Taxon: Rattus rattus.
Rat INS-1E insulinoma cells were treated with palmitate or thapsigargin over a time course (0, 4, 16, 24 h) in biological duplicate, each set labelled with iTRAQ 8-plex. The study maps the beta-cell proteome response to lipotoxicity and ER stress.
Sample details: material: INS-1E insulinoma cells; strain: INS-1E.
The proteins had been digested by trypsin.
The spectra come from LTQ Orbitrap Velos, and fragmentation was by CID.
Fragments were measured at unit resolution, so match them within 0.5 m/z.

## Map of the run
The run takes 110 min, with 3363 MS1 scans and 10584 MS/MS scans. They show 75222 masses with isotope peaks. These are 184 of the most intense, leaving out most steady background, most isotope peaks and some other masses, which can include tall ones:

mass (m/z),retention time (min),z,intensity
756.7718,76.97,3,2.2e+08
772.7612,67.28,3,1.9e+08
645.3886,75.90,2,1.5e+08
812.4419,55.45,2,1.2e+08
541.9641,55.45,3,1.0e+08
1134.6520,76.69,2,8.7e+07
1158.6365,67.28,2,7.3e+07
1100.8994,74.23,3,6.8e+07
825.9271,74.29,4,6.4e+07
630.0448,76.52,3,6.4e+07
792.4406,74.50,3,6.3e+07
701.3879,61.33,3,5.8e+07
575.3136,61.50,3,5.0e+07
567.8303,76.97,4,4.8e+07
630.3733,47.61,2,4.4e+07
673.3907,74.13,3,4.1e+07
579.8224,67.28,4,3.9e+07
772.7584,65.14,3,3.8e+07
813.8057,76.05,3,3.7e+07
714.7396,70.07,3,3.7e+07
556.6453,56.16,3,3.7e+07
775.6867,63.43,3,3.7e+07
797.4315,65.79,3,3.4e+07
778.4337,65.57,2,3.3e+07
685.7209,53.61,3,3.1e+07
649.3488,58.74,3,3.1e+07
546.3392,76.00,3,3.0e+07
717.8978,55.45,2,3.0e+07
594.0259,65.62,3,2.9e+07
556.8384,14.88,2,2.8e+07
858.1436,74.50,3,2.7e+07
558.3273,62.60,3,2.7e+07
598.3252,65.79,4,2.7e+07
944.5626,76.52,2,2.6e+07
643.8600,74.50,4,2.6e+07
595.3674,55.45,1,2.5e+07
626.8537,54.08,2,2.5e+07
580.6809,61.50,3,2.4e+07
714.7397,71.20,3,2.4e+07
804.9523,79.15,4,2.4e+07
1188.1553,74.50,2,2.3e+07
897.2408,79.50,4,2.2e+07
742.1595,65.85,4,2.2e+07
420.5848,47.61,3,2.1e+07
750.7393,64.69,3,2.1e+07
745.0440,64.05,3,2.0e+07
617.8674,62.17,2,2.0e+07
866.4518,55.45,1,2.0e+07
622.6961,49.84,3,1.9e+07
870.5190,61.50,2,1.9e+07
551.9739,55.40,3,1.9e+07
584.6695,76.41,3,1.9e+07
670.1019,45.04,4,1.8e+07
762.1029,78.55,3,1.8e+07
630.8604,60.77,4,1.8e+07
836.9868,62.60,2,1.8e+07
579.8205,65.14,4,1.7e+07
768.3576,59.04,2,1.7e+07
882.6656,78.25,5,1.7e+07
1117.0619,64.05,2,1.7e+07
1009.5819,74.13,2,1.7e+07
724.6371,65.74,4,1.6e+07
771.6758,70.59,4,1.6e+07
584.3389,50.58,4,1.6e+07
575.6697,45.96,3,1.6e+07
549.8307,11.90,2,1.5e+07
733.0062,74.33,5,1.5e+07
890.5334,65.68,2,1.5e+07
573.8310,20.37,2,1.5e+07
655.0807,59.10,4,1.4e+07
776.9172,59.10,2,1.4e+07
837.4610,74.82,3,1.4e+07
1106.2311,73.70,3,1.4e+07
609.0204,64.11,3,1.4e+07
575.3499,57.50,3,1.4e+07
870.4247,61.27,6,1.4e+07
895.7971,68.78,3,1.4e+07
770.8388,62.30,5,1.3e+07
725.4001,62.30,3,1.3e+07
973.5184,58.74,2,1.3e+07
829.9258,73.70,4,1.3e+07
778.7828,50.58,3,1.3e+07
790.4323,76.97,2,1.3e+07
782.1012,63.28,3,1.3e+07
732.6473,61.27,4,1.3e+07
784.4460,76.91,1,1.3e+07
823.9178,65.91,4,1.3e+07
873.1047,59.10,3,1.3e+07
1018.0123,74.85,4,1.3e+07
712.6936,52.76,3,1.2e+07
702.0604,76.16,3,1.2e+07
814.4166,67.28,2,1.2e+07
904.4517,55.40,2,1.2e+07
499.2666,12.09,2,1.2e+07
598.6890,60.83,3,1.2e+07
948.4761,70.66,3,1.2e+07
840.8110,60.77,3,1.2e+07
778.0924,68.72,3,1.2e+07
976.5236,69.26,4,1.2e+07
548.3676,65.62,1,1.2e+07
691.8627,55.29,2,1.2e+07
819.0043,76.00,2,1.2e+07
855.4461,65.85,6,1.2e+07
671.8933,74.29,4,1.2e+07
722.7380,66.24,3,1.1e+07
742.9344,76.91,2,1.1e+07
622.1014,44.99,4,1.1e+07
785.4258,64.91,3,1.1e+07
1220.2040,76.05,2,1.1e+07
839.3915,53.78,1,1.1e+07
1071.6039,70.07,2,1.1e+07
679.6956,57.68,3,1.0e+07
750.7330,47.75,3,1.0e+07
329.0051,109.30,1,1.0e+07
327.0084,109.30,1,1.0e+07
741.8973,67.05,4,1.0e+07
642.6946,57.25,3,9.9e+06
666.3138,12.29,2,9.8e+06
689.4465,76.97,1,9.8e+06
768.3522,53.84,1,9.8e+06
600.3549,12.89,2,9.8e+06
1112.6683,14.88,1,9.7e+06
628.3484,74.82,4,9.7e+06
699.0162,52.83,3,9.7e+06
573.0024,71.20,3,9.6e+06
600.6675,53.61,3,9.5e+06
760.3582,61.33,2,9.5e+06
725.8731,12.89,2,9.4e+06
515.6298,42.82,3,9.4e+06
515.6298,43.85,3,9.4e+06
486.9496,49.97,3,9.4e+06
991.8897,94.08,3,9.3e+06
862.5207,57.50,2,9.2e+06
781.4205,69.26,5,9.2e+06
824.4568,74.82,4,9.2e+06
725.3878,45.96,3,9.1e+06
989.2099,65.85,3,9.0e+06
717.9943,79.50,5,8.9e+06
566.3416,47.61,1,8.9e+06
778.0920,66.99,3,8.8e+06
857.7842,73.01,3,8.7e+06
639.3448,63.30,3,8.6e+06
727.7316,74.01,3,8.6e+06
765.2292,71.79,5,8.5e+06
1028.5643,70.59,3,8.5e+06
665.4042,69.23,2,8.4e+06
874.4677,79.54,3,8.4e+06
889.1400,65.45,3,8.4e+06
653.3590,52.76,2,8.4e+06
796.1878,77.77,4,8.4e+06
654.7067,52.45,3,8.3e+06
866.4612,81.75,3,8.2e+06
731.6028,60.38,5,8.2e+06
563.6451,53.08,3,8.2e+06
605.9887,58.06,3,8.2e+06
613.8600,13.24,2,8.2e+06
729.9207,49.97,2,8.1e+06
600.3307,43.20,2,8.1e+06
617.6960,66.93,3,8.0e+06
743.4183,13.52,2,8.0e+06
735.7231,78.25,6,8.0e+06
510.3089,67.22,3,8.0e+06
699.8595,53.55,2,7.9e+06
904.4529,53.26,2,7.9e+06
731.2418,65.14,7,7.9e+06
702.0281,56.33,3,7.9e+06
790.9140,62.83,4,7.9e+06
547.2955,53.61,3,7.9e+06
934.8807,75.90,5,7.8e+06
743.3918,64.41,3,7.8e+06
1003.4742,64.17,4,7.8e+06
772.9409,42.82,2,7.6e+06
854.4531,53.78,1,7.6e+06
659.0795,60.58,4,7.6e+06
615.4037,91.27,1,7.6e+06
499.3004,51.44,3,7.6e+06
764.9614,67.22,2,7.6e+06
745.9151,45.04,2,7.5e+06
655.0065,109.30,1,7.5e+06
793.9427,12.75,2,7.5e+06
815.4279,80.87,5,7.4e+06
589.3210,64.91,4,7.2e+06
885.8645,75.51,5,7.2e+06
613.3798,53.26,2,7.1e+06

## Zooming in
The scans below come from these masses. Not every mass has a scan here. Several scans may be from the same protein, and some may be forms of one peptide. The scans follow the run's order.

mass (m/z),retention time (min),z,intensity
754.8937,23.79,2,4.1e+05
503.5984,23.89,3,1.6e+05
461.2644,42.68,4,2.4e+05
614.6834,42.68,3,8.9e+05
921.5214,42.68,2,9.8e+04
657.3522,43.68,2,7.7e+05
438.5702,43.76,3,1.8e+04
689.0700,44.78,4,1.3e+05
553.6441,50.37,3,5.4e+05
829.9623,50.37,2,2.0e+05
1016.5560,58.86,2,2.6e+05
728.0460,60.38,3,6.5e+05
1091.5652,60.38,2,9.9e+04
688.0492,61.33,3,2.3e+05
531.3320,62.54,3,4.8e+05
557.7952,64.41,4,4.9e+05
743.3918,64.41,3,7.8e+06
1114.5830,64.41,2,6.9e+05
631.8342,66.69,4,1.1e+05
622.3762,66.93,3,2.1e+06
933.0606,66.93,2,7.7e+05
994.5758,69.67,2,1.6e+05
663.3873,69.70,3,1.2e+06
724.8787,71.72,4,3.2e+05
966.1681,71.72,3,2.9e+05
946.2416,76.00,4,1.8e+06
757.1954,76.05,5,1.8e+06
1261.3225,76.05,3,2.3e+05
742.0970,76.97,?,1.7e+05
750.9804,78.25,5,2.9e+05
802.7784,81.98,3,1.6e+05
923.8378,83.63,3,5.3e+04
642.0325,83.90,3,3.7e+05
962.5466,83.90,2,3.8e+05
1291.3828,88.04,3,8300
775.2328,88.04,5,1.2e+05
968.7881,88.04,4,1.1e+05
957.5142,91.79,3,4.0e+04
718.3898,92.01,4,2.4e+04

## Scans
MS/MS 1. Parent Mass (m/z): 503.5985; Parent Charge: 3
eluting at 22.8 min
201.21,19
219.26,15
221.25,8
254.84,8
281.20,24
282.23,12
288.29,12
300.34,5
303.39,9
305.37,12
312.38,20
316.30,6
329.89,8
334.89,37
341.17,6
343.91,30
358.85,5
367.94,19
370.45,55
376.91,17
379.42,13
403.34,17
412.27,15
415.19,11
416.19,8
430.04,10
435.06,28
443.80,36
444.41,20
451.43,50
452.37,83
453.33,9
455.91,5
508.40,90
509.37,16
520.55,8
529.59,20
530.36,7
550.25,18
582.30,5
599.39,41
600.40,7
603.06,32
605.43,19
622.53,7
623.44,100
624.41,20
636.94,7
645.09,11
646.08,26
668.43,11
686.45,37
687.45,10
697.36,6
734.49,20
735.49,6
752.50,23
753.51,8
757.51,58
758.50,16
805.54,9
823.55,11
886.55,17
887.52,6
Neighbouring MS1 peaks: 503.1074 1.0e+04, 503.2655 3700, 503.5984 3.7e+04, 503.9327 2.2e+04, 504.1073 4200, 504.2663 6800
First choice: (itraq8)-M(ox)FSAEN(deam)GK(itraq8)
Certainty: 98%
From: Transaldolase (Taldo1, Q9EQS0, Rattus norvegicus)
Peaks accounted for: 451.43 y1+, 508.40 y2+, 254.84 y2++, 623.44 y3+, 312.38 y3++, 752.50 y4+, 376.91 y4++, 823.55 y5+, 412.27 y5++, 455.91 y6++, 529.59 y7++, 452.37 b1+, 599.39 b2+, 686.45 b3+, 757.51 b4+, 379.42 b4++, 886.55 b5+, 443.80 b5++, 605.43 y3-H2O+, 734.49 y4-H2O+, 805.54 y5-H2O+, 668.43 b3-H2O+, 370.45 b4-H2O++, 453.33 b1+ 13C, 509.37 y2+ 13C, 600.40 b2+ 13C, 624.41 y3+ 13C, 687.45 b3+ 13C, 753.51 y4+ 13C, 758.50 b4+ 13C, 887.52 b5+ 13C

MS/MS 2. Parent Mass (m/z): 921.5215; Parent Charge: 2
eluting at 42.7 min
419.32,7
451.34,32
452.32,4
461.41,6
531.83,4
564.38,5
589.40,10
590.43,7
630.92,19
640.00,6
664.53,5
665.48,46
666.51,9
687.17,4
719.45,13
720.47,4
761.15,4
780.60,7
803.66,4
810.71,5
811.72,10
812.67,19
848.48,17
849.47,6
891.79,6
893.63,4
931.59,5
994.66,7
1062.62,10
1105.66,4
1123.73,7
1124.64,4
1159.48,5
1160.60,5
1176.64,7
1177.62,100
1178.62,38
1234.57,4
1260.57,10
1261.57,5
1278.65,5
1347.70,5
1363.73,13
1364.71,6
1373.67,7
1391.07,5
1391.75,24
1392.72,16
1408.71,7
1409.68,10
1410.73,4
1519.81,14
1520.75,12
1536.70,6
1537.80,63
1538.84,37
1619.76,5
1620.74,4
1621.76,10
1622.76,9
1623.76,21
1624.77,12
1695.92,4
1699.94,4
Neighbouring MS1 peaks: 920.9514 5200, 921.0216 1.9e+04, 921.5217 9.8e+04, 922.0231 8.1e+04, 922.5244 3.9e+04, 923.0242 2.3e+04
First choice: (itraq8)-REEETLDTIK(itraq8)
Certainty: 99%
From: RNA helicase (Ddx19b, A0A8I6GAE6, Rattus norvegicus)
Peaks accounted for: 451.34 y1+, 564.38 y2+, 665.48 y3+, 780.60 y4+, 893.63 y5+, 994.66 y6+, 1123.73 y7+, 461.41 b1+, 590.43 b2+, 719.45 b3+, 848.48 b4+, 1062.62 b6+, 531.83 b6++, 1177.62 b7+, 589.40 b7++, 1278.65 b8+, 1391.75 b9+, 1105.66 y7-H2O+, 931.59 b5-H2O+, 1160.60 b7-NH3+, 1260.57 b8-H2O+, 630.92 b8-H2O++, 1373.67 b9-H2O+, 1363.73 y9-H2O+ or a9+, 452.32 y1+ 13C, 666.51 y3+ 13C, 720.47 b3+ 13C, 849.47 b4+ 13C, 1124.64 y7+ 13C, 1178.62 b7+ 13C, 1392.72 b9+ 13C

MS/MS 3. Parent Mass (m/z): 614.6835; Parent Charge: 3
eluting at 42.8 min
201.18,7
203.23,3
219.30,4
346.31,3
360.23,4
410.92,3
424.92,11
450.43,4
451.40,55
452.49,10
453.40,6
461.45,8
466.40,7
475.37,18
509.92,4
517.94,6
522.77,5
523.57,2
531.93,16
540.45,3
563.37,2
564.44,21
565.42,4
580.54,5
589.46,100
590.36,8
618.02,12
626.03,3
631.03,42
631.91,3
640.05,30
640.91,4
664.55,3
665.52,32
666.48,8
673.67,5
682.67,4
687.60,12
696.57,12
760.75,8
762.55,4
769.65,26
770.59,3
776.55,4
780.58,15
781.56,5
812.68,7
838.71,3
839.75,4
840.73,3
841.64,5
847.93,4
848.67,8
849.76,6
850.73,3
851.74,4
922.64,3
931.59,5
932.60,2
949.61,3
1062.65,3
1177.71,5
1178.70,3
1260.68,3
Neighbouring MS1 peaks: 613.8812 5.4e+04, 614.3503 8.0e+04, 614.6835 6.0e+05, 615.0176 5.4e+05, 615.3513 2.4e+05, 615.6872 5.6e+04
The same neutral mass as scan 2, at another charge and at about the same time. Recurring here: scan 2's b6+, b6++, b7+, b7++, y1+, y2+, y3+ and y4+.
First choice: (itraq8)-REEETLDTIK(itraq8)
Certainty: 99%
From: RNA helicase (Ddx19b, A0A8I6GAE6, Rattus norvegicus)
Peaks accounted for: 451.40 y1+, 564.44 y2+, 665.52 y3+, 780.58 y4+, 461.45 b1+, 360.23 b3++, 848.67 b4+, 424.92 b4++, 949.61 b5+, 475.37 b5++, 1062.65 b6+, 531.93 b6++, 1177.71 b7+, 589.46 b7++, 640.05 b8++, 696.57 b9++, 762.55 y4-H2O+, 618.02 y8-H2O++, 931.59 b5-H2O+, 1260.68 b8-H2O+, 631.03 b8-H2O++, 687.60 b9-H2O++, 452.49 y1+ 13C, 565.42 y2+ 13C, 666.48 y3+ 13C, 781.56 y4+ 13C, 849.76 b4+ 13C, 932.60 b5-H2O+ 13C, 1178.70 b7+ 13C

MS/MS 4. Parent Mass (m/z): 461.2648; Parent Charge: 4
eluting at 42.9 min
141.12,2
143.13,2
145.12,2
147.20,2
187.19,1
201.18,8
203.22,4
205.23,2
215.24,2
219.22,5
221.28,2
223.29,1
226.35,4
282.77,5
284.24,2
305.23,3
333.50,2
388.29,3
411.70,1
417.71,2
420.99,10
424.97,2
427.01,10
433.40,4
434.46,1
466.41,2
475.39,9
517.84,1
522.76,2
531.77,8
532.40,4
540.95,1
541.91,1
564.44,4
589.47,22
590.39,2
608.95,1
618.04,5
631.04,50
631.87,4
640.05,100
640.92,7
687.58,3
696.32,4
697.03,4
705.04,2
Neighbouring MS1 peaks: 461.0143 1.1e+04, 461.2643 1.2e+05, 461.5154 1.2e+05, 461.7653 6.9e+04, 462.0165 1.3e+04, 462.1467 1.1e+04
The same neutral mass as scan 3, in a different charge state and at about the same time. Shared peaks include scan 3's b5++, b6++, b7++, b8++, b9++ and y2+.
First choice: (itraq8)-REEETLDTIK(itraq8)
Certainty: 99%
From: RNA helicase (Ddx19b, A0A8I6GAE6, Rattus norvegicus)
Peaks accounted for: 226.35 y1++, 564.44 y2+, 282.77 y2++, 475.39 b5++, 531.77 b6++, 589.47 b7++, 640.05 b8++, 696.32 b9++, 631.04 b8-H2O++

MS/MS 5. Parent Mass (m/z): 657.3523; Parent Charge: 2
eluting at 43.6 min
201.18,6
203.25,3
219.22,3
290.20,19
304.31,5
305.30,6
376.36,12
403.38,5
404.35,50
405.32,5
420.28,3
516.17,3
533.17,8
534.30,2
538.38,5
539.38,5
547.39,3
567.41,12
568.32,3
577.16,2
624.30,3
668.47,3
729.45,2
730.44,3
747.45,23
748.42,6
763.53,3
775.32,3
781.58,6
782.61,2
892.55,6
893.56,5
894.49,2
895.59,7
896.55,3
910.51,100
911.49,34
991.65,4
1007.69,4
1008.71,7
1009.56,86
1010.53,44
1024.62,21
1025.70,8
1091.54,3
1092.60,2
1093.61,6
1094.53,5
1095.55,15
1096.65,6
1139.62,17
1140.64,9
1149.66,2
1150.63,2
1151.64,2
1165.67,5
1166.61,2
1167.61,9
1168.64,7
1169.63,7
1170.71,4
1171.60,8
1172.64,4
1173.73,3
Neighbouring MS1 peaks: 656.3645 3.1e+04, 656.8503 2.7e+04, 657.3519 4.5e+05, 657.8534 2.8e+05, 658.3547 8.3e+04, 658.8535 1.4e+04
First choice: (itraq8)-VYTLNEDR
Certainty: 99%
From: RCG23322, isoform CRA_a (Ppp4r3b, A6JQA6, Rattus norvegicus)
Peaks accounted for: 290.20 y2+, 747.45 y6+, 910.51 y7+, 404.35 b1+, 567.41 b2+, 668.47 b3+, 781.58 b4+, 895.59 b5+, 1024.62 b6+, 1139.62 b7+, 516.17 y4-NH3+, 729.45 y6-H2O+, 730.44 y6-NH3+, 892.55 y7-H2O+, 763.53 b4-H2O+, 1007.69 b6-NH3+, 376.36 a1+, 405.32 b1+ 13C, 568.32 b2+ 13C, 748.42 y6+ 13C, 782.61 b4+ 13C, 896.55 b5+ 13C, 911.49 y7+ 13C, 1025.70 b6+ 13C, 1140.64 b7+ 13C

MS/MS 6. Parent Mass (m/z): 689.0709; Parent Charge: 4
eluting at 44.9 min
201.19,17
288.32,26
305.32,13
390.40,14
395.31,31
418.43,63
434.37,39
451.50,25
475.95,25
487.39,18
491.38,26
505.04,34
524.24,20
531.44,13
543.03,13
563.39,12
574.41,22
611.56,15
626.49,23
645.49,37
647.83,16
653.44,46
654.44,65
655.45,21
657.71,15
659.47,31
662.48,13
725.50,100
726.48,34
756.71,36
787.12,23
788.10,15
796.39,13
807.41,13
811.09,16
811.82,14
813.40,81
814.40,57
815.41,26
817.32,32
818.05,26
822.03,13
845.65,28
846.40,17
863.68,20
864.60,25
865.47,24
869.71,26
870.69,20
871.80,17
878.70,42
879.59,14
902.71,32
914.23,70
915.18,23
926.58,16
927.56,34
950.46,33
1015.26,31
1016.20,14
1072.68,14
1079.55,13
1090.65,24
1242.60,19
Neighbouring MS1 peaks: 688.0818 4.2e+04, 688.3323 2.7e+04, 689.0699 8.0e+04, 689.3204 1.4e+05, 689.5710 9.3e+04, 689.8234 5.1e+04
First choice: (itraq8)-EGYAW(ox)AEDK(itraq8)EHC(cam)EEYGR
Certainty: 90%
From: RNA-splicing ligase RtcB homolog (Rtcb, Q6AYT3, Rattus norvegicus)
Peaks accounted for: 395.31 y3+, 524.24 y4+, 653.44 y5+, 813.40 y6+, 950.46 y7+, 475.95 y7++, 1079.55 y8+, 756.71 y9++, 505.04 y9+++, 543.03 y10+++, 878.70 y11++, 914.23 y12++, 1015.26 y13++, 434.37 b1+, 491.38 b2+, 654.44 b3+, 725.50 b4+, 927.56 b5+, 1242.60 b8+, 902.71 b10++, 796.39 y6-NH3+, 531.44 y8-H2O++, 626.49 a3+, 655.45 b3+ 13C, 726.48 b4+ 13C

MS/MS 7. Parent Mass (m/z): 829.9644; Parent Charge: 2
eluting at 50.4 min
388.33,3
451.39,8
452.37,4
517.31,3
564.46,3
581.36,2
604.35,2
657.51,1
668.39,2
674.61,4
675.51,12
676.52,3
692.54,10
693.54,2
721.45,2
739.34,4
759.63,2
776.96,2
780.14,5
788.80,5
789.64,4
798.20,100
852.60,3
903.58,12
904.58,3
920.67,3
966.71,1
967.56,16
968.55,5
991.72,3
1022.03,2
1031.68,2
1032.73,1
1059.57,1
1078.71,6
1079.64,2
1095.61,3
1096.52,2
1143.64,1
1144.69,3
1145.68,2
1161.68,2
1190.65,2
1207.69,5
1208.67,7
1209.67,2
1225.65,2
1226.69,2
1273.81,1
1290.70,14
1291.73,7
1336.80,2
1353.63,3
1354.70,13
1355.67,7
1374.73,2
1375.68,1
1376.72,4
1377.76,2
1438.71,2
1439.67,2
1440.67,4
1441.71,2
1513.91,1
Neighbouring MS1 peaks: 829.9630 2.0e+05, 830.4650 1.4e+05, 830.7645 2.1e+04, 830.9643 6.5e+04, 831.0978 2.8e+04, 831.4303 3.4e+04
First choice: (itraq8)-M(ox)ESALDQLK(itraq8)
Certainty: 99%
From: Transaldolase (Taldo1, Q9EQS0, Rattus norvegicus)
Peaks accounted for: 451.39 y1+, 564.46 y2+, 692.54 y3+, 920.67 y5+, 991.72 y6+, 1078.71 y7+, 1207.69 y8+, 581.36 b2+, 668.39 b3+, 739.34 b4+, 852.60 b5+, 967.56 b6+, 1095.61 b7+, 1208.67 b8+, 675.51 y3-NH3+, 903.58 y5-NH3+, 721.45 b4-H2O+, 676.52 y3-NH3+ 13C, 693.54 y3+ 13C, 904.58 y5-NH3+ 13C, 968.55 b6+ 13C, 1079.64 y7+ 13C, 1096.52 b7+ 13C, 1209.67 b8+ 13C

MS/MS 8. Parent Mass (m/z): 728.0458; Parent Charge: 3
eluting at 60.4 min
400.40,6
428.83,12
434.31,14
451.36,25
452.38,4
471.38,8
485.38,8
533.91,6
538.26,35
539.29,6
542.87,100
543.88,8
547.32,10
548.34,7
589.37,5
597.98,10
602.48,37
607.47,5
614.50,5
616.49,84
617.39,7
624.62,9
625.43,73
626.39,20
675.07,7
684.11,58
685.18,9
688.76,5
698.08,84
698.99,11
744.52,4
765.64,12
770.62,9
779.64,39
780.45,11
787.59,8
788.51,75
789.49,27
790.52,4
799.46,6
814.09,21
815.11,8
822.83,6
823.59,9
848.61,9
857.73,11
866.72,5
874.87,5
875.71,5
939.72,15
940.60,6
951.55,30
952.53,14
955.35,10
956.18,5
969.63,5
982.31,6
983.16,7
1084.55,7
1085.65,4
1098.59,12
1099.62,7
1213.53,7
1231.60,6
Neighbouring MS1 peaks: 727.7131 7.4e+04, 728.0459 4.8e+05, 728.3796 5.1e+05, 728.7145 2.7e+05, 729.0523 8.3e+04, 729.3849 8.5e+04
First choice: (itraq8)-EIHDGLDFYYSSK(itraq8)
Certainty: 99%
From: 60S ribosomal export protein NMD3 (Nmd3, F6PUQ7, Rattus norvegicus)
Peaks accounted for: 451.36 y1+, 538.26 y2+, 625.43 y3+, 788.51 y4+, 951.55 y5+, 1098.59 y6+, 434.31 b1+, 547.32 b2+, 799.46 b4+, 400.40 b4++, 428.83 b5++, 969.63 b6+, 485.38 b6++, 1084.55 b7+, 542.87 b7++, 1231.60 b8+, 616.49 b8++, 698.08 b9++, 779.64 b10++, 814.09 b11-H2O++, 857.73 b12-H2O++, 452.38 y1+ 13C, 539.29 y2+ 13C, 626.39 y3+ 13C, 789.49 y4+ 13C, 952.53 y5+ 13C, 1085.65 b7+ 13C, 1099.62 y6+ 13C

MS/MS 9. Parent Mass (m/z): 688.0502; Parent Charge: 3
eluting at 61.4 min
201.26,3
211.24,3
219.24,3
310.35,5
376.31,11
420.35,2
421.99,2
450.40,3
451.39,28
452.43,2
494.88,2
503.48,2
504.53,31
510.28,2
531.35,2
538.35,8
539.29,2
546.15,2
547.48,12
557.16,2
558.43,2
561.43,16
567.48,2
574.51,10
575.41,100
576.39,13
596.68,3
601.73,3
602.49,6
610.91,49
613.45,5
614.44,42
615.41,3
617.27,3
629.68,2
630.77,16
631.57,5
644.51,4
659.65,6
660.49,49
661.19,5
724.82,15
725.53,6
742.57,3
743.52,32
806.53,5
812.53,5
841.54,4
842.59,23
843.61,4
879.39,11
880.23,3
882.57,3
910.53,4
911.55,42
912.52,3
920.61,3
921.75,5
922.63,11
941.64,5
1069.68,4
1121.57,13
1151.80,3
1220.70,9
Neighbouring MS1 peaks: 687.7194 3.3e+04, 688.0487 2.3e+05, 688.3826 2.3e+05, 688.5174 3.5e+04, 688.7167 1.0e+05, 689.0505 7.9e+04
First choice: (itraq8)-SM(ox)SADVPLVVEYK(itraq8)
Certainty: 99%
From: Proliferating cell nuclear antigen (Pcna, P04961, Rattus norvegicus)
Peaks accounted for: 451.39 y1+, 614.44 y2+, 743.52 y3+, 842.59 y4+, 421.99 y4++, 941.64 y5+, 1151.80 y7+, 812.53 b5+, 911.55 b6+, 504.53 b7++, 1121.57 b8+, 561.43 b8++, 1220.70 b9+, 610.91 b9++, 660.49 b10++, 724.82 b11++, 806.53 b12++, 725.53 y3-H2O+, 452.43 y1+ 13C, 615.41 y2+ 13C, 843.61 y4+ 13C, 912.52 b6+ 13C

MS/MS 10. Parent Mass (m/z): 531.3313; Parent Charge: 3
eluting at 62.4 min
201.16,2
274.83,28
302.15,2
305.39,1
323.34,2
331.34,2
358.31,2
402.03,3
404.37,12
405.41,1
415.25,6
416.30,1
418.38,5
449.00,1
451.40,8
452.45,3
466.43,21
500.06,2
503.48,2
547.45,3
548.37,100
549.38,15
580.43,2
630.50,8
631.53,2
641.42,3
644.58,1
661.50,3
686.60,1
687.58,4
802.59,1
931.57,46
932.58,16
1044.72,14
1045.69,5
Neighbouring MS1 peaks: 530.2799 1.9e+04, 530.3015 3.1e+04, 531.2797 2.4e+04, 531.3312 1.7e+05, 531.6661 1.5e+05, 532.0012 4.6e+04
First choice: (itraq8)-VILGDELPK(itraq8)
Certainty: 99%
From: Proteasome subunit beta type-9 (Psmb9, P28077, Rattus norvegicus)
Peaks accounted for: 451.40 y1+, 548.37 y2+, 274.83 y2++, 661.50 y3+, 331.34 y3++, 404.37 b1+, 630.50 b3+, 687.58 b4+, 802.59 b5+, 402.03 b5++, 931.57 b6+, 466.43 b6++, 1044.72 b7+, 405.41 b1+ 13C, 452.45 y1+ 13C, 549.38 y2+ 13C, 631.53 b3+ 13C, 932.58 b6+ 13C, 1045.69 b7+ 13C

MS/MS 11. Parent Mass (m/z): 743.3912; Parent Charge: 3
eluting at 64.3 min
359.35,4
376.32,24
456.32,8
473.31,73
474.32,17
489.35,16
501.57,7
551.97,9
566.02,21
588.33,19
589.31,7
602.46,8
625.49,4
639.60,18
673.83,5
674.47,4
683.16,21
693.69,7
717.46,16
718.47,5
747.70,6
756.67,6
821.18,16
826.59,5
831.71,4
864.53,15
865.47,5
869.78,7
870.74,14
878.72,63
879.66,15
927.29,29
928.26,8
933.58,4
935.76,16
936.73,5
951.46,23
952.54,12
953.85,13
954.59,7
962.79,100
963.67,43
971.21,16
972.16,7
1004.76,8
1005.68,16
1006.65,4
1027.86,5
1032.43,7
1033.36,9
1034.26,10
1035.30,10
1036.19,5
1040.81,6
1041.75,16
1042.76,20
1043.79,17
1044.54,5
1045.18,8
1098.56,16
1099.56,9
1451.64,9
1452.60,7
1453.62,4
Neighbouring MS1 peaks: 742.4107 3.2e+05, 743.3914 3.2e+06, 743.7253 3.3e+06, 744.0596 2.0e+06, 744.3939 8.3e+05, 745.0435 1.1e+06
First choice: (itraq8)-AIIRENEFSFEDNAIR
Certainty: 99%
From: Chromodomain-helicase-DNA-binding protein 4 (Chd4, E9PU01, Rattus norvegicus)
Peaks accounted for: 473.31 y4+, 588.33 y5+, 717.46 y6+, 864.53 y7+, 951.46 y8+, 1098.56 y9+, 870.74 y14++, 927.29 y15++, 376.32 b1+, 489.35 b2+, 602.46 b3+, 501.57 b6++, 566.02 b7++, 639.60 b8++, 683.16 b9++, 756.67 b10++, 821.18 b11++, 878.72 b12++, 935.76 b13++, 971.21 b14++, 456.32 y4-NH3+, 474.32 y4+ 13C, 589.31 y5+ 13C, 718.47 y6+ 13C, 865.47 y7+ 13C, 952.54 y8+ 13C, 1099.56 y9+ 13C

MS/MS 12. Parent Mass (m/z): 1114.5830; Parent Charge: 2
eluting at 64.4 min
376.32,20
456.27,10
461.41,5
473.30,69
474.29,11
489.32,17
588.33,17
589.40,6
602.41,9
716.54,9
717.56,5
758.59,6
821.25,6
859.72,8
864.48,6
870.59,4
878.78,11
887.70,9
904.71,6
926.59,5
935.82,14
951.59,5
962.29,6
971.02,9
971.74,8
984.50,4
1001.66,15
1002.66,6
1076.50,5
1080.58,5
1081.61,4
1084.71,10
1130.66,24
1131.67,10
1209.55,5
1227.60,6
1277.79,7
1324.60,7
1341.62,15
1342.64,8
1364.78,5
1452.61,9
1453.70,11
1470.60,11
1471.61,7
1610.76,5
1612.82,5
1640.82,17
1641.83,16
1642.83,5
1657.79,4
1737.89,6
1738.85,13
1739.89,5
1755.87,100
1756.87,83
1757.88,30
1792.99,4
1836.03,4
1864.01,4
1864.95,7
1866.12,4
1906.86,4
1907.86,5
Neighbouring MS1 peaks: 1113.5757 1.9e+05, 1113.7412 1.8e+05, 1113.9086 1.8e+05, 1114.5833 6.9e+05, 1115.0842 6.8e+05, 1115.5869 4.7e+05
The same neutral mass as scan 11, at another charge and at about the same time. The peaks in common include scan 11's b1+, b2+, b3+, b14++, y4+, y5+, y7+ and y8+.
First choice: (itraq8)-AIIRENEFSFEDNAIR
Certainty: 99%
From: Chromodomain-helicase-DNA-binding protein 4 (Chd4, E9PU01, Rattus norvegicus)
Peaks accounted for: 473.30 y4+, 588.33 y5+, 864.48 y7+, 951.59 y8+, 1227.60 y10+, 1341.62 y11+, 1470.60 y12+, 376.32 b1+, 489.32 b2+, 602.41 b3+, 758.59 b4+, 887.70 b5+, 1001.66 b6+, 1130.66 b7+, 1277.79 b8+, 1364.78 b9+, 1640.82 b11+, 1755.87 b12+, 971.02 b14++, 456.27 y4-NH3+, 1080.58 y9-H2O+, 1209.55 y10-H2O+, 1324.60 y11-NH3+, 1452.61 y12-H2O+, 1453.70 y12-NH3+, 1836.03 y15-NH3+, 870.59 b5-NH3+, 984.50 b6-NH3+, 1737.89 b12-H2O+, 1738.85 b12-NH3+, 461.41 a2+, 859.72 a5+, 1612.82 a11+, 474.29 y4+ 13C, 589.40 y5+ 13C, 1002.66 b6+ 13C, 1131.67 b7+ 13C, 1342.64 y11+ 13C, 1471.61 y12+ 13C, 1641.83 b11+ 13C, 1756.87 b12+ 13C

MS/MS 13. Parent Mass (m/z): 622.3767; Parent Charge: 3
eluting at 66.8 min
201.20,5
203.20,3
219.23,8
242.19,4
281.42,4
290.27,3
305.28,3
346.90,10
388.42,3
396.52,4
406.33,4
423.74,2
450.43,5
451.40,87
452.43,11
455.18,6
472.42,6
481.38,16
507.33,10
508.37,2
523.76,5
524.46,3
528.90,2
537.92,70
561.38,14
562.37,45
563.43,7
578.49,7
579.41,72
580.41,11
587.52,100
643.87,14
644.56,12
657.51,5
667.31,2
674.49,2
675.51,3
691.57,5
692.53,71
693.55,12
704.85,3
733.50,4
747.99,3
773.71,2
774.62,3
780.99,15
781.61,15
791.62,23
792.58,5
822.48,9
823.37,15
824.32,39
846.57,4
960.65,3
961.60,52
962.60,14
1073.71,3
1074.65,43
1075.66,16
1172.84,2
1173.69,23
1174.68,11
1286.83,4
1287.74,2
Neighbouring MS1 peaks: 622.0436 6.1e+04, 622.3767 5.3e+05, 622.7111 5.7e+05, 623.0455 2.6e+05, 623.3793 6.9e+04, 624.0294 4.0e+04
First choice: (itraq8)-TTPELDIVLQK(itraq8)
Certainty: 99%
From: Elongator complex protein 1 (Elp1, Q8VHU4, Rattus norvegicus)
Peaks accounted for: 451.40 y1+, 579.41 y2+, 290.27 y2++, 692.53 y3+, 346.90 y3++, 791.62 y4+, 406.33 b1+, 507.33 b2+, 733.50 b4+, 846.57 b5+, 423.74 b5++, 961.60 b6+, 481.38 b6++, 1074.65 b7+, 537.92 b7++, 1173.69 b8+, 587.52 b8++, 1286.83 b9+, 643.87 b9++, 561.38 y2-H2O+, 562.37 y2-NH3+, 674.49 y3-H2O+, 675.51 y3-NH3+, 774.62 y4-NH3+, 472.42 b6-H2O++, 528.90 b7-H2O++, 578.49 b8-H2O++, 452.43 y1+ 13C, 508.37 b2+ 13C, 563.43 y2-NH3+ 13C, 580.41 y2+ 13C, 693.55 y3+ 13C, 792.58 y4+ 13C, 962.60 b6+ 13C, 1075.66 b7+ 13C, 1174.68 b8+ 13C, 1287.74 b9+ 13C

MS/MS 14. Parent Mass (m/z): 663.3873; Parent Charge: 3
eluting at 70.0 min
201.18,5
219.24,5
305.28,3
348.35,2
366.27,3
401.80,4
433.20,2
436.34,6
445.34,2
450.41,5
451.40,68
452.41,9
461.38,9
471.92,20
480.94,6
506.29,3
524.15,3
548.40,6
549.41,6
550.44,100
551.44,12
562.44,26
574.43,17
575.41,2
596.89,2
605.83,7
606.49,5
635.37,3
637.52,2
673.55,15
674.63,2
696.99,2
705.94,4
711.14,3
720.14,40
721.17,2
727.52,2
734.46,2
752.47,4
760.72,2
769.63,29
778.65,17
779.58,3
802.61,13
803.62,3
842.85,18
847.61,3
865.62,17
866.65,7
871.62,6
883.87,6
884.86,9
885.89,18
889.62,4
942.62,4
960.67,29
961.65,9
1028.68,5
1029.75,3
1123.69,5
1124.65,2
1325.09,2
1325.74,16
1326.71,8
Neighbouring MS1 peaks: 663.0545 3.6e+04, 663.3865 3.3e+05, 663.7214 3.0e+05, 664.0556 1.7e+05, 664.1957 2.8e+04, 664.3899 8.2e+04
First choice: (itraq8)-GVIVESAYSDIVK(itraq8)
Certainty: 99%
From: Serine/threonine-protein phosphatase 2A 56 kDa regulatory subunit (Ppp2r5a, D3ZDI7, Rattus norvegicus)
Peaks accounted for: 451.40 y1+, 550.44 y2+, 778.65 y4+, 865.62 y5+, 1028.68 y6+, 461.38 b2+, 574.43 b3+, 673.55 b4+, 802.61 b5+, 889.62 b6+, 960.67 b7+, 480.94 b7++, 1123.69 b8+, 562.44 b8++, 605.83 b9++, 1325.74 b10+, 720.14 b11++, 769.63 b12++, 847.61 y5-H2O+, 871.62 b6-H2O+, 436.34 b6-H2O++, 942.62 b7-H2O+, 471.92 b7-H2O++, 596.89 b9-H2O++, 452.41 y1+ 13C, 551.44 y2+ 13C, 575.41 b3+ 13C, 674.63 b4+ 13C, 779.58 y4+ 13C, 803.62 b5+ 13C, 866.65 y5+ 13C, 961.65 b7+ 13C, 1029.75 y6+ 13C, 1124.65 b8+ 13C, 1326.71 b10+ 13C

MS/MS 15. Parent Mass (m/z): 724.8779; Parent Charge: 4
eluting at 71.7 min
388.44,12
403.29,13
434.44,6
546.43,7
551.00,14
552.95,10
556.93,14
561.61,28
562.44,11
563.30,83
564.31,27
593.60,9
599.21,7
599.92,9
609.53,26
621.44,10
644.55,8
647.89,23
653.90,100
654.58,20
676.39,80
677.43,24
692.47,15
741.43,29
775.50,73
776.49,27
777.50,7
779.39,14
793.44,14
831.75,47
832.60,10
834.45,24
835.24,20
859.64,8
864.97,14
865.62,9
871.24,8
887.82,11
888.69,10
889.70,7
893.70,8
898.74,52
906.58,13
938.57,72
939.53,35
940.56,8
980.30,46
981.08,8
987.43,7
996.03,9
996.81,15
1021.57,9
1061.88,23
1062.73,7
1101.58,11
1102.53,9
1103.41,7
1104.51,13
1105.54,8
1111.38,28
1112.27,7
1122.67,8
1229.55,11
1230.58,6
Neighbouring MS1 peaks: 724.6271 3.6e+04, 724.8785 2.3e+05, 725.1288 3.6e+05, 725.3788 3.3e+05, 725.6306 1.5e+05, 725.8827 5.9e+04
First choice: (itraq8)-EEETLDTIK(itraq8)QYYVLC(cam)NNR
Certainty: 99%
From: RNA helicase (Ddx19b, A0A8I6GAE6, Rattus norvegicus)
Peaks accounted for: 403.29 y3+, 563.30 y4+, 676.39 y5+, 775.50 y6+, 938.57 y7+, 1101.58 y8+, 1229.55 y9+, 831.75 y10++, 996.03 y13++, 434.44 b1+, 692.47 b3+, 793.44 b4+, 906.58 b5+, 1021.57 b6+, 1122.67 b7+, 834.45 b9++, 898.74 b10++, 980.30 b11++, 1061.88 b12++, 1111.38 b13++, 564.31 y4+ 13C, 677.43 y5+ 13C, 776.49 y6+ 13C, 939.53 y7+ 13C, 1102.53 y8+ 13C, 1230.58 y9+ 13C

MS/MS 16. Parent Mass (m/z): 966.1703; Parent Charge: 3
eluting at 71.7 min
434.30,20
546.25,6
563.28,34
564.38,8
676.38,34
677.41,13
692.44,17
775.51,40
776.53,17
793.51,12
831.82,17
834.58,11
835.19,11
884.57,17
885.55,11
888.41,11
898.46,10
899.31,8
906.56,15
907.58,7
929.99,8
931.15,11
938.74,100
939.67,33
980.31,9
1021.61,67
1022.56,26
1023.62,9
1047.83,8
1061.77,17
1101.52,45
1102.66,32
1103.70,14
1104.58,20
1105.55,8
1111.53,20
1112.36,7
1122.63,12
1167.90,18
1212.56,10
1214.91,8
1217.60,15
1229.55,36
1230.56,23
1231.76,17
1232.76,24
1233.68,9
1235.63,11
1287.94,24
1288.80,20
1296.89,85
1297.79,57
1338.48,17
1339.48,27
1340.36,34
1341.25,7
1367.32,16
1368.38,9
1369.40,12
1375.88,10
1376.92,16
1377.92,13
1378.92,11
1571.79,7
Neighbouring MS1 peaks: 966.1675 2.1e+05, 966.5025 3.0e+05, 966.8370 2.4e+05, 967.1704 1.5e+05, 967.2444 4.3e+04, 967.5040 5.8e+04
Same neutral mass as scan 15, at another charge and at about the same time. The peaks in common include scan 15's b12++, b13++, y4+, y5+, y6+, y8+, y9+ and y10++.
First choice: (itraq8)-EEETLDTIK(itraq8)QYYVLC(cam)NNR
Certainty: 99%
From: RNA helicase (Ddx19b, A0A8I6GAE6, Rattus norvegicus)
Peaks accounted for: 563.28 y4+, 676.38 y5+, 775.51 y6+, 1101.52 y8+, 1229.55 y9+, 831.82 y10++, 434.30 b1+, 692.44 b3+, 793.51 b4+, 906.56 b5+, 1021.61 b6+, 1122.63 b7+, 1235.63 b8+, 834.58 b9++, 898.46 b10++, 980.31 b11++, 1061.77 b12++, 1111.53 b13++, 546.25 y4-NH3+, 1104.58 b7-H2O+, 1217.60 b8-H2O+, 888.41 b5-H2O+ or y11++, 938.74 y12++ or y7+, 1167.90 y16++ or b14++, 564.38 y4+ 13C, 677.41 y5+ 13C, 776.53 y6+ 13C, 907.58 b5+ 13C, 1022.56 b6+ 13C, 1102.66 y8+ 13C, 1105.55 b7-H2O+ 13C, 1230.56 y9+ 13C

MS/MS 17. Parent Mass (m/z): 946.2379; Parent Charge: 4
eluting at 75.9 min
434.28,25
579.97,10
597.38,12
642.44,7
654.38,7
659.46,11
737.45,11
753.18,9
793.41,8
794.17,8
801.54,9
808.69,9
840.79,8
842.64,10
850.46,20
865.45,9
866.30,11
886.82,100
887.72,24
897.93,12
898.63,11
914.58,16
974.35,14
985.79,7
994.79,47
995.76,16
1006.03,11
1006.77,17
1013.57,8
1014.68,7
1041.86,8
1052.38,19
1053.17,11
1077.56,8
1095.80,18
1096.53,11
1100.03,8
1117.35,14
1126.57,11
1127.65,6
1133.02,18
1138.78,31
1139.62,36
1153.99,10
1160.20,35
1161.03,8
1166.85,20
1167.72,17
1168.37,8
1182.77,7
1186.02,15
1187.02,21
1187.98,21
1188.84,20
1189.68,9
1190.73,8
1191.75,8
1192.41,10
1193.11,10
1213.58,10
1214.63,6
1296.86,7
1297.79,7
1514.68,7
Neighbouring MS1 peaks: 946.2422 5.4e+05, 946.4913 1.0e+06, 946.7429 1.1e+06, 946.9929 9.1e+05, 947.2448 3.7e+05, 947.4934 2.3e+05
First choice: (itraq8)-EYGM(ox)IYLGK(itraq8)DTN(deam)GENIAESLVAEGLASRR
Certainty: 85%
From: Staphylococcal nuclease domain-containing protein 1 (Snd1, Q66X93, Rattus norvegicus)
Peaks accounted for: 659.46 y6+, 579.97 y11++, 793.41 y15++, 886.82 y17++, 1052.38 y20++, 1296.86 y22++, 1117.35 y28+++, 434.28 b1+, 597.38 b2+, 654.38 b3+, 801.54 b4+, 914.58 b5+, 1077.56 b6+, 840.79 b9++, 897.93 b10++, 1006.03 b12++, 642.44 y6-NH3+, 985.79 y19-H2O++, 994.79 y19++ or y25+++

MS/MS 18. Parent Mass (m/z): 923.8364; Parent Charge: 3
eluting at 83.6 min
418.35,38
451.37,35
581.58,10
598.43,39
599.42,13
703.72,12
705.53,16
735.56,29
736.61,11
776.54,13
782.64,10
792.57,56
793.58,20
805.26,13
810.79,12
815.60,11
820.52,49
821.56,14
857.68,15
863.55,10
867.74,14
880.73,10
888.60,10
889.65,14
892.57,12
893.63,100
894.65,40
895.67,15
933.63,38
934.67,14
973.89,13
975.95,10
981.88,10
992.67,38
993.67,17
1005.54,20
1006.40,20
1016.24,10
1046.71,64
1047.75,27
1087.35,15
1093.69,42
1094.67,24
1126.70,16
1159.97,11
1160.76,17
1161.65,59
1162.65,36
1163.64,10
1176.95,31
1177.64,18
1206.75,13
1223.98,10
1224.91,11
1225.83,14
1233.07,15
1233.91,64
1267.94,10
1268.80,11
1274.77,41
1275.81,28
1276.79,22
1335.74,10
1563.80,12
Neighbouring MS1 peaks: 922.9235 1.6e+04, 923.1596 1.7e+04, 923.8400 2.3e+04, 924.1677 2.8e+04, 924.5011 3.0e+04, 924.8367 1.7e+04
First choice: (itraq8)-ISAEDLIDLC(cam)ELTVTGHFK(itraq8)
Certainty: 99%
From: TBC1 domain containing kinase (Tbck, A0ABK0M685, Rattus norvegicus)
Peaks accounted for: 451.37 y1+, 598.43 y2+, 735.56 y3+, 792.57 y4+, 893.63 y5+, 992.67 y6+, 1093.69 y7+, 1206.75 y8+, 1335.74 y9+, 805.26 y11++, 975.95 y14++, 1176.95 y18++, 418.35 b1+, 705.53 b4+, 820.52 b5+, 933.63 b6+, 1046.71 b7+, 1161.65 b8+, 1274.77 b9+, 1563.80 b11+, 782.64 b11++, 889.65 b13++, 880.73 b13-H2O++, 599.42 y2+ 13C, 736.61 y3+ 13C, 793.58 y4+ 13C, 821.56 b5+ 13C, 894.65 y5+ 13C, 934.67 b6+ 13C, 993.67 y6+ 13C, 1047.75 b7+ 13C, 1094.67 y7+ 13C, 1162.65 b8+ 13C, 1275.81 b9+ 13C

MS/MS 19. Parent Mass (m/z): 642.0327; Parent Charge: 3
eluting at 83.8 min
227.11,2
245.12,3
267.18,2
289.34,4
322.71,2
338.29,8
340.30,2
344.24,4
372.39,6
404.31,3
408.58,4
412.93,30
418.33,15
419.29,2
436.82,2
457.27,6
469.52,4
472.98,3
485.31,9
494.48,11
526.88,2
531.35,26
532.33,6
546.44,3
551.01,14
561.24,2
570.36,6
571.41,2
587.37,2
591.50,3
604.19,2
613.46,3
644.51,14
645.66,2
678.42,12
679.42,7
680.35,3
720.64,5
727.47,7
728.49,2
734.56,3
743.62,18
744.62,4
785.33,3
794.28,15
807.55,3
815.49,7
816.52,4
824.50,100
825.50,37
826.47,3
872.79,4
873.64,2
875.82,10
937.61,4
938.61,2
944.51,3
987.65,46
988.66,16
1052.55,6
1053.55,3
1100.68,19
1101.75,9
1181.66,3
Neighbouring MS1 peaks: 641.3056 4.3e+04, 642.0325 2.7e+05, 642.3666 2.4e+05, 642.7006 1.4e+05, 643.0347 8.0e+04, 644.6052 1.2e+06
First choice: (itraq8)-IILVEDLPNQFYR
Certainty: 99%
From: Cell cycle checkpoint protein RAD17 (Rad17, E9PTL1, Rattus norvegicus)
Peaks accounted for: 338.29 y2+, 485.31 y3+, 613.46 y4+, 727.47 y5+, 824.50 y6+, 412.93 y6++, 937.61 y7+, 469.52 y7++, 1052.55 y8+, 1181.66 y9+, 591.50 y9++, 418.33 b1+, 531.35 b2+, 644.51 b3+, 743.62 b4+, 987.65 b6+, 494.48 b6++, 1100.68 b7+, 551.01 b7++, 720.64 b10++, 794.28 b11++, 875.82 b12++, 419.29 b1+ 13C, 532.33 b2+ 13C, 645.66 b3+ 13C, 728.49 y5+ 13C, 744.62 b4+ 13C, 825.50 y6+ 13C, 938.61 y7+ 13C, 988.66 b6+ 13C, 1053.55 y8+ 13C, 1101.75 b7+ 13C

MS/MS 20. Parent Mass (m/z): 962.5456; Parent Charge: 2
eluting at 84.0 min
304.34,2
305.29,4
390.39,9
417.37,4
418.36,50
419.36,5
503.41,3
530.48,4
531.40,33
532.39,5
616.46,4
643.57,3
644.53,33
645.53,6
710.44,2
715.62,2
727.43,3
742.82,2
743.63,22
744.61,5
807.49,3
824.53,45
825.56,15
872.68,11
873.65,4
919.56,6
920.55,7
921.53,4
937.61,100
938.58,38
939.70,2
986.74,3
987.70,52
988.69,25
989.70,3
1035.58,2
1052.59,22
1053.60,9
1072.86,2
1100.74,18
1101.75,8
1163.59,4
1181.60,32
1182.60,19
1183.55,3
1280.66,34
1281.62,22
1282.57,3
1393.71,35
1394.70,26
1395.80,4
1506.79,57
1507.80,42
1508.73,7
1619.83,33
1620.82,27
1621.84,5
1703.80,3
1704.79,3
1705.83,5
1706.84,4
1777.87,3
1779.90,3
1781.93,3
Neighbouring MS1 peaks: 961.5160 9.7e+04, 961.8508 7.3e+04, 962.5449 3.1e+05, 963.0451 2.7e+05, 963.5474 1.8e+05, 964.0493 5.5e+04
Same neutral mass as scan 19, in a different charge state and at about the same time. Shared peaks include scan 19's b4+, b6+, b7+, y5+, y6+, y7+, y8+ and y9+.
First choice: (itraq8)-IILVEDLPNQFYR
Certainty: 99%
From: Cell cycle checkpoint protein RAD17 (Rad17, E9PTL1, Rattus norvegicus)
Peaks accounted for: 727.43 y5+, 824.53 y6+, 937.61 y7+, 1052.59 y8+, 1181.60 y9+, 1280.66 y10+, 1393.71 y11+, 1506.79 y12+, 418.36 b1+, 531.40 b2+, 644.53 b3+, 743.63 b4+, 872.68 b5+, 987.70 b6+, 1100.74 b7+, 710.44 y5-NH3+, 807.49 y6-NH3+, 919.56 y7-H2O+, 920.55 y7-NH3+, 1035.58 y8-NH3+, 1163.59 y9-H2O+, 390.39 a1+, 503.41 a2+, 616.46 a3+, 715.62 a4+, 419.36 b1+ 13C, 532.39 b2+ 13C, 645.53 b3+ 13C, 744.61 b4+ 13C, 825.56 y6+ 13C, 873.65 b5+ 13C, 921.53 y7-NH3+ 13C, 938.58 y7+ 13C, 988.69 b6+ 13C, 1053.60 y8+ 13C, 1101.75 b7+ 13C, 1182.60 y9+ 13C, 1281.62 y10+ 13C, 1394.70 y11+ 13C, 1507.80 y12+ 13C

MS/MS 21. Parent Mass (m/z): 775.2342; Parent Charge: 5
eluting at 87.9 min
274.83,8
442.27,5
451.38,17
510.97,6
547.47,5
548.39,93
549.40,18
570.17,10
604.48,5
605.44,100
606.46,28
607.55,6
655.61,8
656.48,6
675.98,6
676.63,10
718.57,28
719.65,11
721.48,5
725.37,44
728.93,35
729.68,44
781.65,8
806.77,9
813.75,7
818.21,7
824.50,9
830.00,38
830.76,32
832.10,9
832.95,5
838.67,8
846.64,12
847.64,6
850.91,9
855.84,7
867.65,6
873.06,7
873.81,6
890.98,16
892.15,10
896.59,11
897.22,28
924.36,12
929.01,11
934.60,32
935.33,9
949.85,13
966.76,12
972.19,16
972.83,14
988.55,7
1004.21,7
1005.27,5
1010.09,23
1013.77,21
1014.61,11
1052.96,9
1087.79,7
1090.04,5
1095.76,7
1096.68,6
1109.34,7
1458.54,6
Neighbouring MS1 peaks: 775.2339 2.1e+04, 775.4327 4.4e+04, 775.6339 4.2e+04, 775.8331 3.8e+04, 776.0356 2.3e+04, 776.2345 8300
First choice: (itraq8)-K(itraq8)LGLC(cam)EFPDNDQFSNLEALLIQIGPK(itraq8)
Certainty: 99%
From: DNA mismatch repair protein Msh2 (Msh2, P54275, Rattus norvegicus)
Peaks accounted for: 451.38 y1+, 548.39 y2+, 274.83 y2++, 605.44 y3+, 718.57 y4+, 846.64 y5+, 850.91 y13++, 924.36 y14++, 510.97 b4++, 655.61 b6++, 728.93 b7++, 949.85 b11++, 1013.77 b12++, 549.40 y2+ 13C, 606.46 y3+ 13C, 719.65 y4+ 13C, 847.64 y5+ 13C

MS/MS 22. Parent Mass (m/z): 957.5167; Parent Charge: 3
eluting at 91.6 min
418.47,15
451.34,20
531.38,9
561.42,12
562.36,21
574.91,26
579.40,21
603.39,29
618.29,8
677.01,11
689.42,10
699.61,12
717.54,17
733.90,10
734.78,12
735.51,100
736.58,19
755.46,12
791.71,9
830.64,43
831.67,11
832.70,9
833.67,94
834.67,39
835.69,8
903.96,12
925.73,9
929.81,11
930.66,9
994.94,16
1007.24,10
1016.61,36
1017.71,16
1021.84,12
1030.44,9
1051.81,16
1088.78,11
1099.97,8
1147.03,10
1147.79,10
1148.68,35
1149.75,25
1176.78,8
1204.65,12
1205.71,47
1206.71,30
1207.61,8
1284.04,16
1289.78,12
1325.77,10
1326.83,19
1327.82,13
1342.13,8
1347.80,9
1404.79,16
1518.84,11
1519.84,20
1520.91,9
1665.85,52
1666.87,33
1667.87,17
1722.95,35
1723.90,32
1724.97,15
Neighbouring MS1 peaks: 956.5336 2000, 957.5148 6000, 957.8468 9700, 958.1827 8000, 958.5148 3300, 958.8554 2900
First choice: (itraq8)-ILSVIGEC(cam)LDNFGPGC(cam)VGVQK(itraq8)
Certainty: 99%
From: Mitochondrial poly(A) polymerase (Mtpap, D3ZPN5, Rattus norvegicus)
Peaks accounted for: 451.34 y1+, 579.40 y2+, 735.51 y4+, 1148.68 y8+, 574.91 y8++, 1205.71 y9+, 603.39 y9++, 677.01 y10++, 733.90 y11++, 791.71 y12++, 531.38 b2+, 618.29 b3+, 717.54 b4+, 830.64 b5+, 1016.61 b7+, 1176.78 b8+, 1289.78 b9+, 1404.79 b10+, 1518.84 b11+, 1665.85 b12+, 833.67 b12++, 1722.95 b13+, 561.42 y2-H2O+, 562.36 y2-NH3+, 699.61 b4-H2O+, 736.58 y4+ 13C, 831.67 b5+ 13C, 1017.71 b7+ 13C, 1149.75 y8+ 13C, 1206.71 y9+ 13C, 1666.87 b12+ 13C, 1723.90 b13+ 13C

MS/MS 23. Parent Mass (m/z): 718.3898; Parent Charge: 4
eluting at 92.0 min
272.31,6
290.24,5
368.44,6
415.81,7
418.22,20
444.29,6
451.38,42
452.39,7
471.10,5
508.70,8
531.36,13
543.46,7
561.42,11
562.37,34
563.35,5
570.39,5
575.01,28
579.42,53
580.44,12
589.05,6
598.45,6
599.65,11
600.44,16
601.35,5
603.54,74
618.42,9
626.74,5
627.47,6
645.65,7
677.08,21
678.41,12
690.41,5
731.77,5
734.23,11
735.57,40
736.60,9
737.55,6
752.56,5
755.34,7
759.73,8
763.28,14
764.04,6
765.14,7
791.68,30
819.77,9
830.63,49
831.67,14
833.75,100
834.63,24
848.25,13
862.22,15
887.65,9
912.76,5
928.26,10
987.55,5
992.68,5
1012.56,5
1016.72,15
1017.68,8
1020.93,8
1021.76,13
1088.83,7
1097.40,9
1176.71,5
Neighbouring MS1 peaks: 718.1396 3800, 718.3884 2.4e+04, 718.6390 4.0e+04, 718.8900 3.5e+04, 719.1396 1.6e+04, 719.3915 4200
Same neutral mass as scan 22, in a different charge state and at about the same time. Shared peaks include scan 22's y1+, y2+, y4+, y8++, y9++, y10++, y11++ and y12++.
First choice: (itraq8)-ILSVIGEC(cam)LDNFGPGC(cam)VGVQK(itraq8)
Certainty: 99%
From: Mitochondrial poly(A) polymerase (Mtpap, D3ZPN5, Rattus norvegicus)
Peaks accounted for: 451.38 y1+, 579.42 y2+, 290.24 y2++, 678.41 y3+, 735.57 y4+, 368.44 y4++, 834.63 y5+, 575.01 y8++, 603.54 y9++, 677.08 y10++, 734.23 y11++, 791.68 y12++, 848.25 y13++, 928.26 y14++, 992.68 y15++, 531.36 b2+, 618.42 b3+, 830.63 b5+, 887.65 b6+, 1016.72 b7+, 1176.71 b8+, 833.75 b12++, 862.22 b13++, 1097.40 b18++, 561.42 y2-H2O+, 562.37 y2-NH3+, 600.44 b3-H2O+, 418.22 b1+ or y5++, 452.39 y1+ 13C, 563.35 y2-NH3+ 13C, 580.44 y2+ 13C, 601.35 b3-H2O+ 13C, 736.60 y4+ 13C, 831.67 b5+ 13C, 1017.68 b7+ 13C

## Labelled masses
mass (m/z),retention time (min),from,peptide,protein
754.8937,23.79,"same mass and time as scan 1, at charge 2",(itraq8)-M(ox)FSAEN(deam)GK(itraq8),Taldo1
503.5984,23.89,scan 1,(itraq8)-M(ox)FSAEN(deam)GK(itraq8),Taldo1
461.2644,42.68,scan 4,(itraq8)-REEETLDTIK(itraq8),Ddx19b
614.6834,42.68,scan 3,(itraq8)-REEETLDTIK(itraq8),Ddx19b
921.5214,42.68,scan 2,(itraq8)-REEETLDTIK(itraq8),Ddx19b
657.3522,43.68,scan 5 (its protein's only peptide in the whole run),(itraq8)-VYTLNEDR,Ppp4r3b (rests on one peptide)
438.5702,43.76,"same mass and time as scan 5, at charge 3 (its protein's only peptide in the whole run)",(itraq8)-VYTLNEDR,Ppp4r3b (rests on one peptide)
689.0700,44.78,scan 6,(itraq8)-EGYAW(ox)AEDK(itraq8)EHC(cam)EEYGR,Rtcb
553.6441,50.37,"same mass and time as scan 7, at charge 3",(itraq8)-M(ox)ESALDQLK(itraq8),Taldo1
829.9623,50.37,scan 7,(itraq8)-M(ox)ESALDQLK(itraq8),Taldo1
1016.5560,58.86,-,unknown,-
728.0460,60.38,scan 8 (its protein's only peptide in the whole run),(itraq8)-EIHDGLDFYYSSK(itraq8),Nmd3 (rests on one peptide)
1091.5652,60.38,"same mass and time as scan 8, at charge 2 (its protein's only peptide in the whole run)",(itraq8)-EIHDGLDFYYSSK(itraq8),Nmd3 (rests on one peptide)
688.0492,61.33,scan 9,(itraq8)-SM(ox)SADVPLVVEYK(itraq8),Pcna
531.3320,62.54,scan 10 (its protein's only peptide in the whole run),(itraq8)-VILGDELPK(itraq8),Psmb9 (rests on one peptide)
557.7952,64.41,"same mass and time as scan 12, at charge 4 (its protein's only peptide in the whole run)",(itraq8)-AIIRENEFSFEDNAIR,Chd4 (rests on one peptide)
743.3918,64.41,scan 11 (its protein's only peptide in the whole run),(itraq8)-AIIRENEFSFEDNAIR,Chd4 (rests on one peptide)
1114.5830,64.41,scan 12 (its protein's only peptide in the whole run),(itraq8)-AIIRENEFSFEDNAIR,Chd4 (rests on one peptide)
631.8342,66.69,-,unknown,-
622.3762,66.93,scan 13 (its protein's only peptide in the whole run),(itraq8)-TTPELDIVLQK(itraq8),Elp1 (rests on one peptide)
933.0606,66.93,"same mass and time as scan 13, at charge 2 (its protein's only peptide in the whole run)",(itraq8)-TTPELDIVLQK(itraq8),Elp1 (rests on one peptide)
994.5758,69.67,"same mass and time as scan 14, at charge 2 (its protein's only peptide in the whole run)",(itraq8)-GVIVESAYSDIVK(itraq8),Ppp2r5a (rests on one peptide)
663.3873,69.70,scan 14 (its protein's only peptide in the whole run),(itraq8)-GVIVESAYSDIVK(itraq8),Ppp2r5a (rests on one peptide)
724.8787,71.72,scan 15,(itraq8)-EEETLDTIK(itraq8)QYYVLC(cam)NNR,Ddx19b
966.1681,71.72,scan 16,(itraq8)-EEETLDTIK(itraq8)QYYVLC(cam)NNR,Ddx19b
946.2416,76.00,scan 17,(itraq8)-EYGM(ox)IYLGK(itraq8)DTN(deam)GENIAESLVAEGLASRR,Snd1
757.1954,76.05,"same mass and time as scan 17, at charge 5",(itraq8)-EYGM(ox)IYLGK(itraq8)DTN(deam)GENIAESLVAEGLASRR,Snd1
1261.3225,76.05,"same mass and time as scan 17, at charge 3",(itraq8)-EYGM(ox)IYLGK(itraq8)DTN(deam)GENIAESLVAEGLASRR,Snd1
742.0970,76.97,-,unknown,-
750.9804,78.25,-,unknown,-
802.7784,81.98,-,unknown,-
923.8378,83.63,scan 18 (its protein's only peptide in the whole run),(itraq8)-ISAEDLIDLC(cam)ELTVTGHFK(itraq8),Tbck (rests on one peptide)
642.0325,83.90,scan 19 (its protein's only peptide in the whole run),(itraq8)-IILVEDLPNQFYR,Rad17 (rests on one peptide)
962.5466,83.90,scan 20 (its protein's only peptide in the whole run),(itraq8)-IILVEDLPNQFYR,Rad17 (rests on one peptide)
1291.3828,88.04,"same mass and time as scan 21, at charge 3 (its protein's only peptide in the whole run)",(itraq8)-K(itraq8)LGLC(cam)EFPDNDQFSNLEALLIQIGPK(itraq8),Msh2 (rests on one peptide)
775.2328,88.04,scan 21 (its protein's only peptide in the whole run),(itraq8)-K(itraq8)LGLC(cam)EFPDNDQFSNLEALLIQIGPK(itraq8),Msh2 (rests on one peptide)
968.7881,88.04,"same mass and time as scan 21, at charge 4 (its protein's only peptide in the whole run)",(itraq8)-K(itraq8)LGLC(cam)EFPDNDQFSNLEALLIQIGPK(itraq8),Msh2 (rests on one peptide)
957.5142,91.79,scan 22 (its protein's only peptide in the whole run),(itraq8)-ILSVIGEC(cam)LDNFGPGC(cam)VGVQK(itraq8),Mtpap (rests on one peptide)
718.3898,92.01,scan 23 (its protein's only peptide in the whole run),(itraq8)-ILSVIGEC(cam)LDNFGPGC(cam)VGVQK(itraq8),Mtpap (rests on one peptide)

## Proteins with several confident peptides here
- Scans 1 and 7: 2 peptides of Transaldolase (Taldo1, Q9EQS0, Rattus norvegicus). These scans cover residues 11-19 and 330-337 of its 337 residues.
- Scans 2, 3, 4, 15 and 16: 2 peptides of RNA helicase (Ddx19b, A0A8I6GAE6, Rattus norvegicus). These scans cover residues 312-330 of its 492 residues.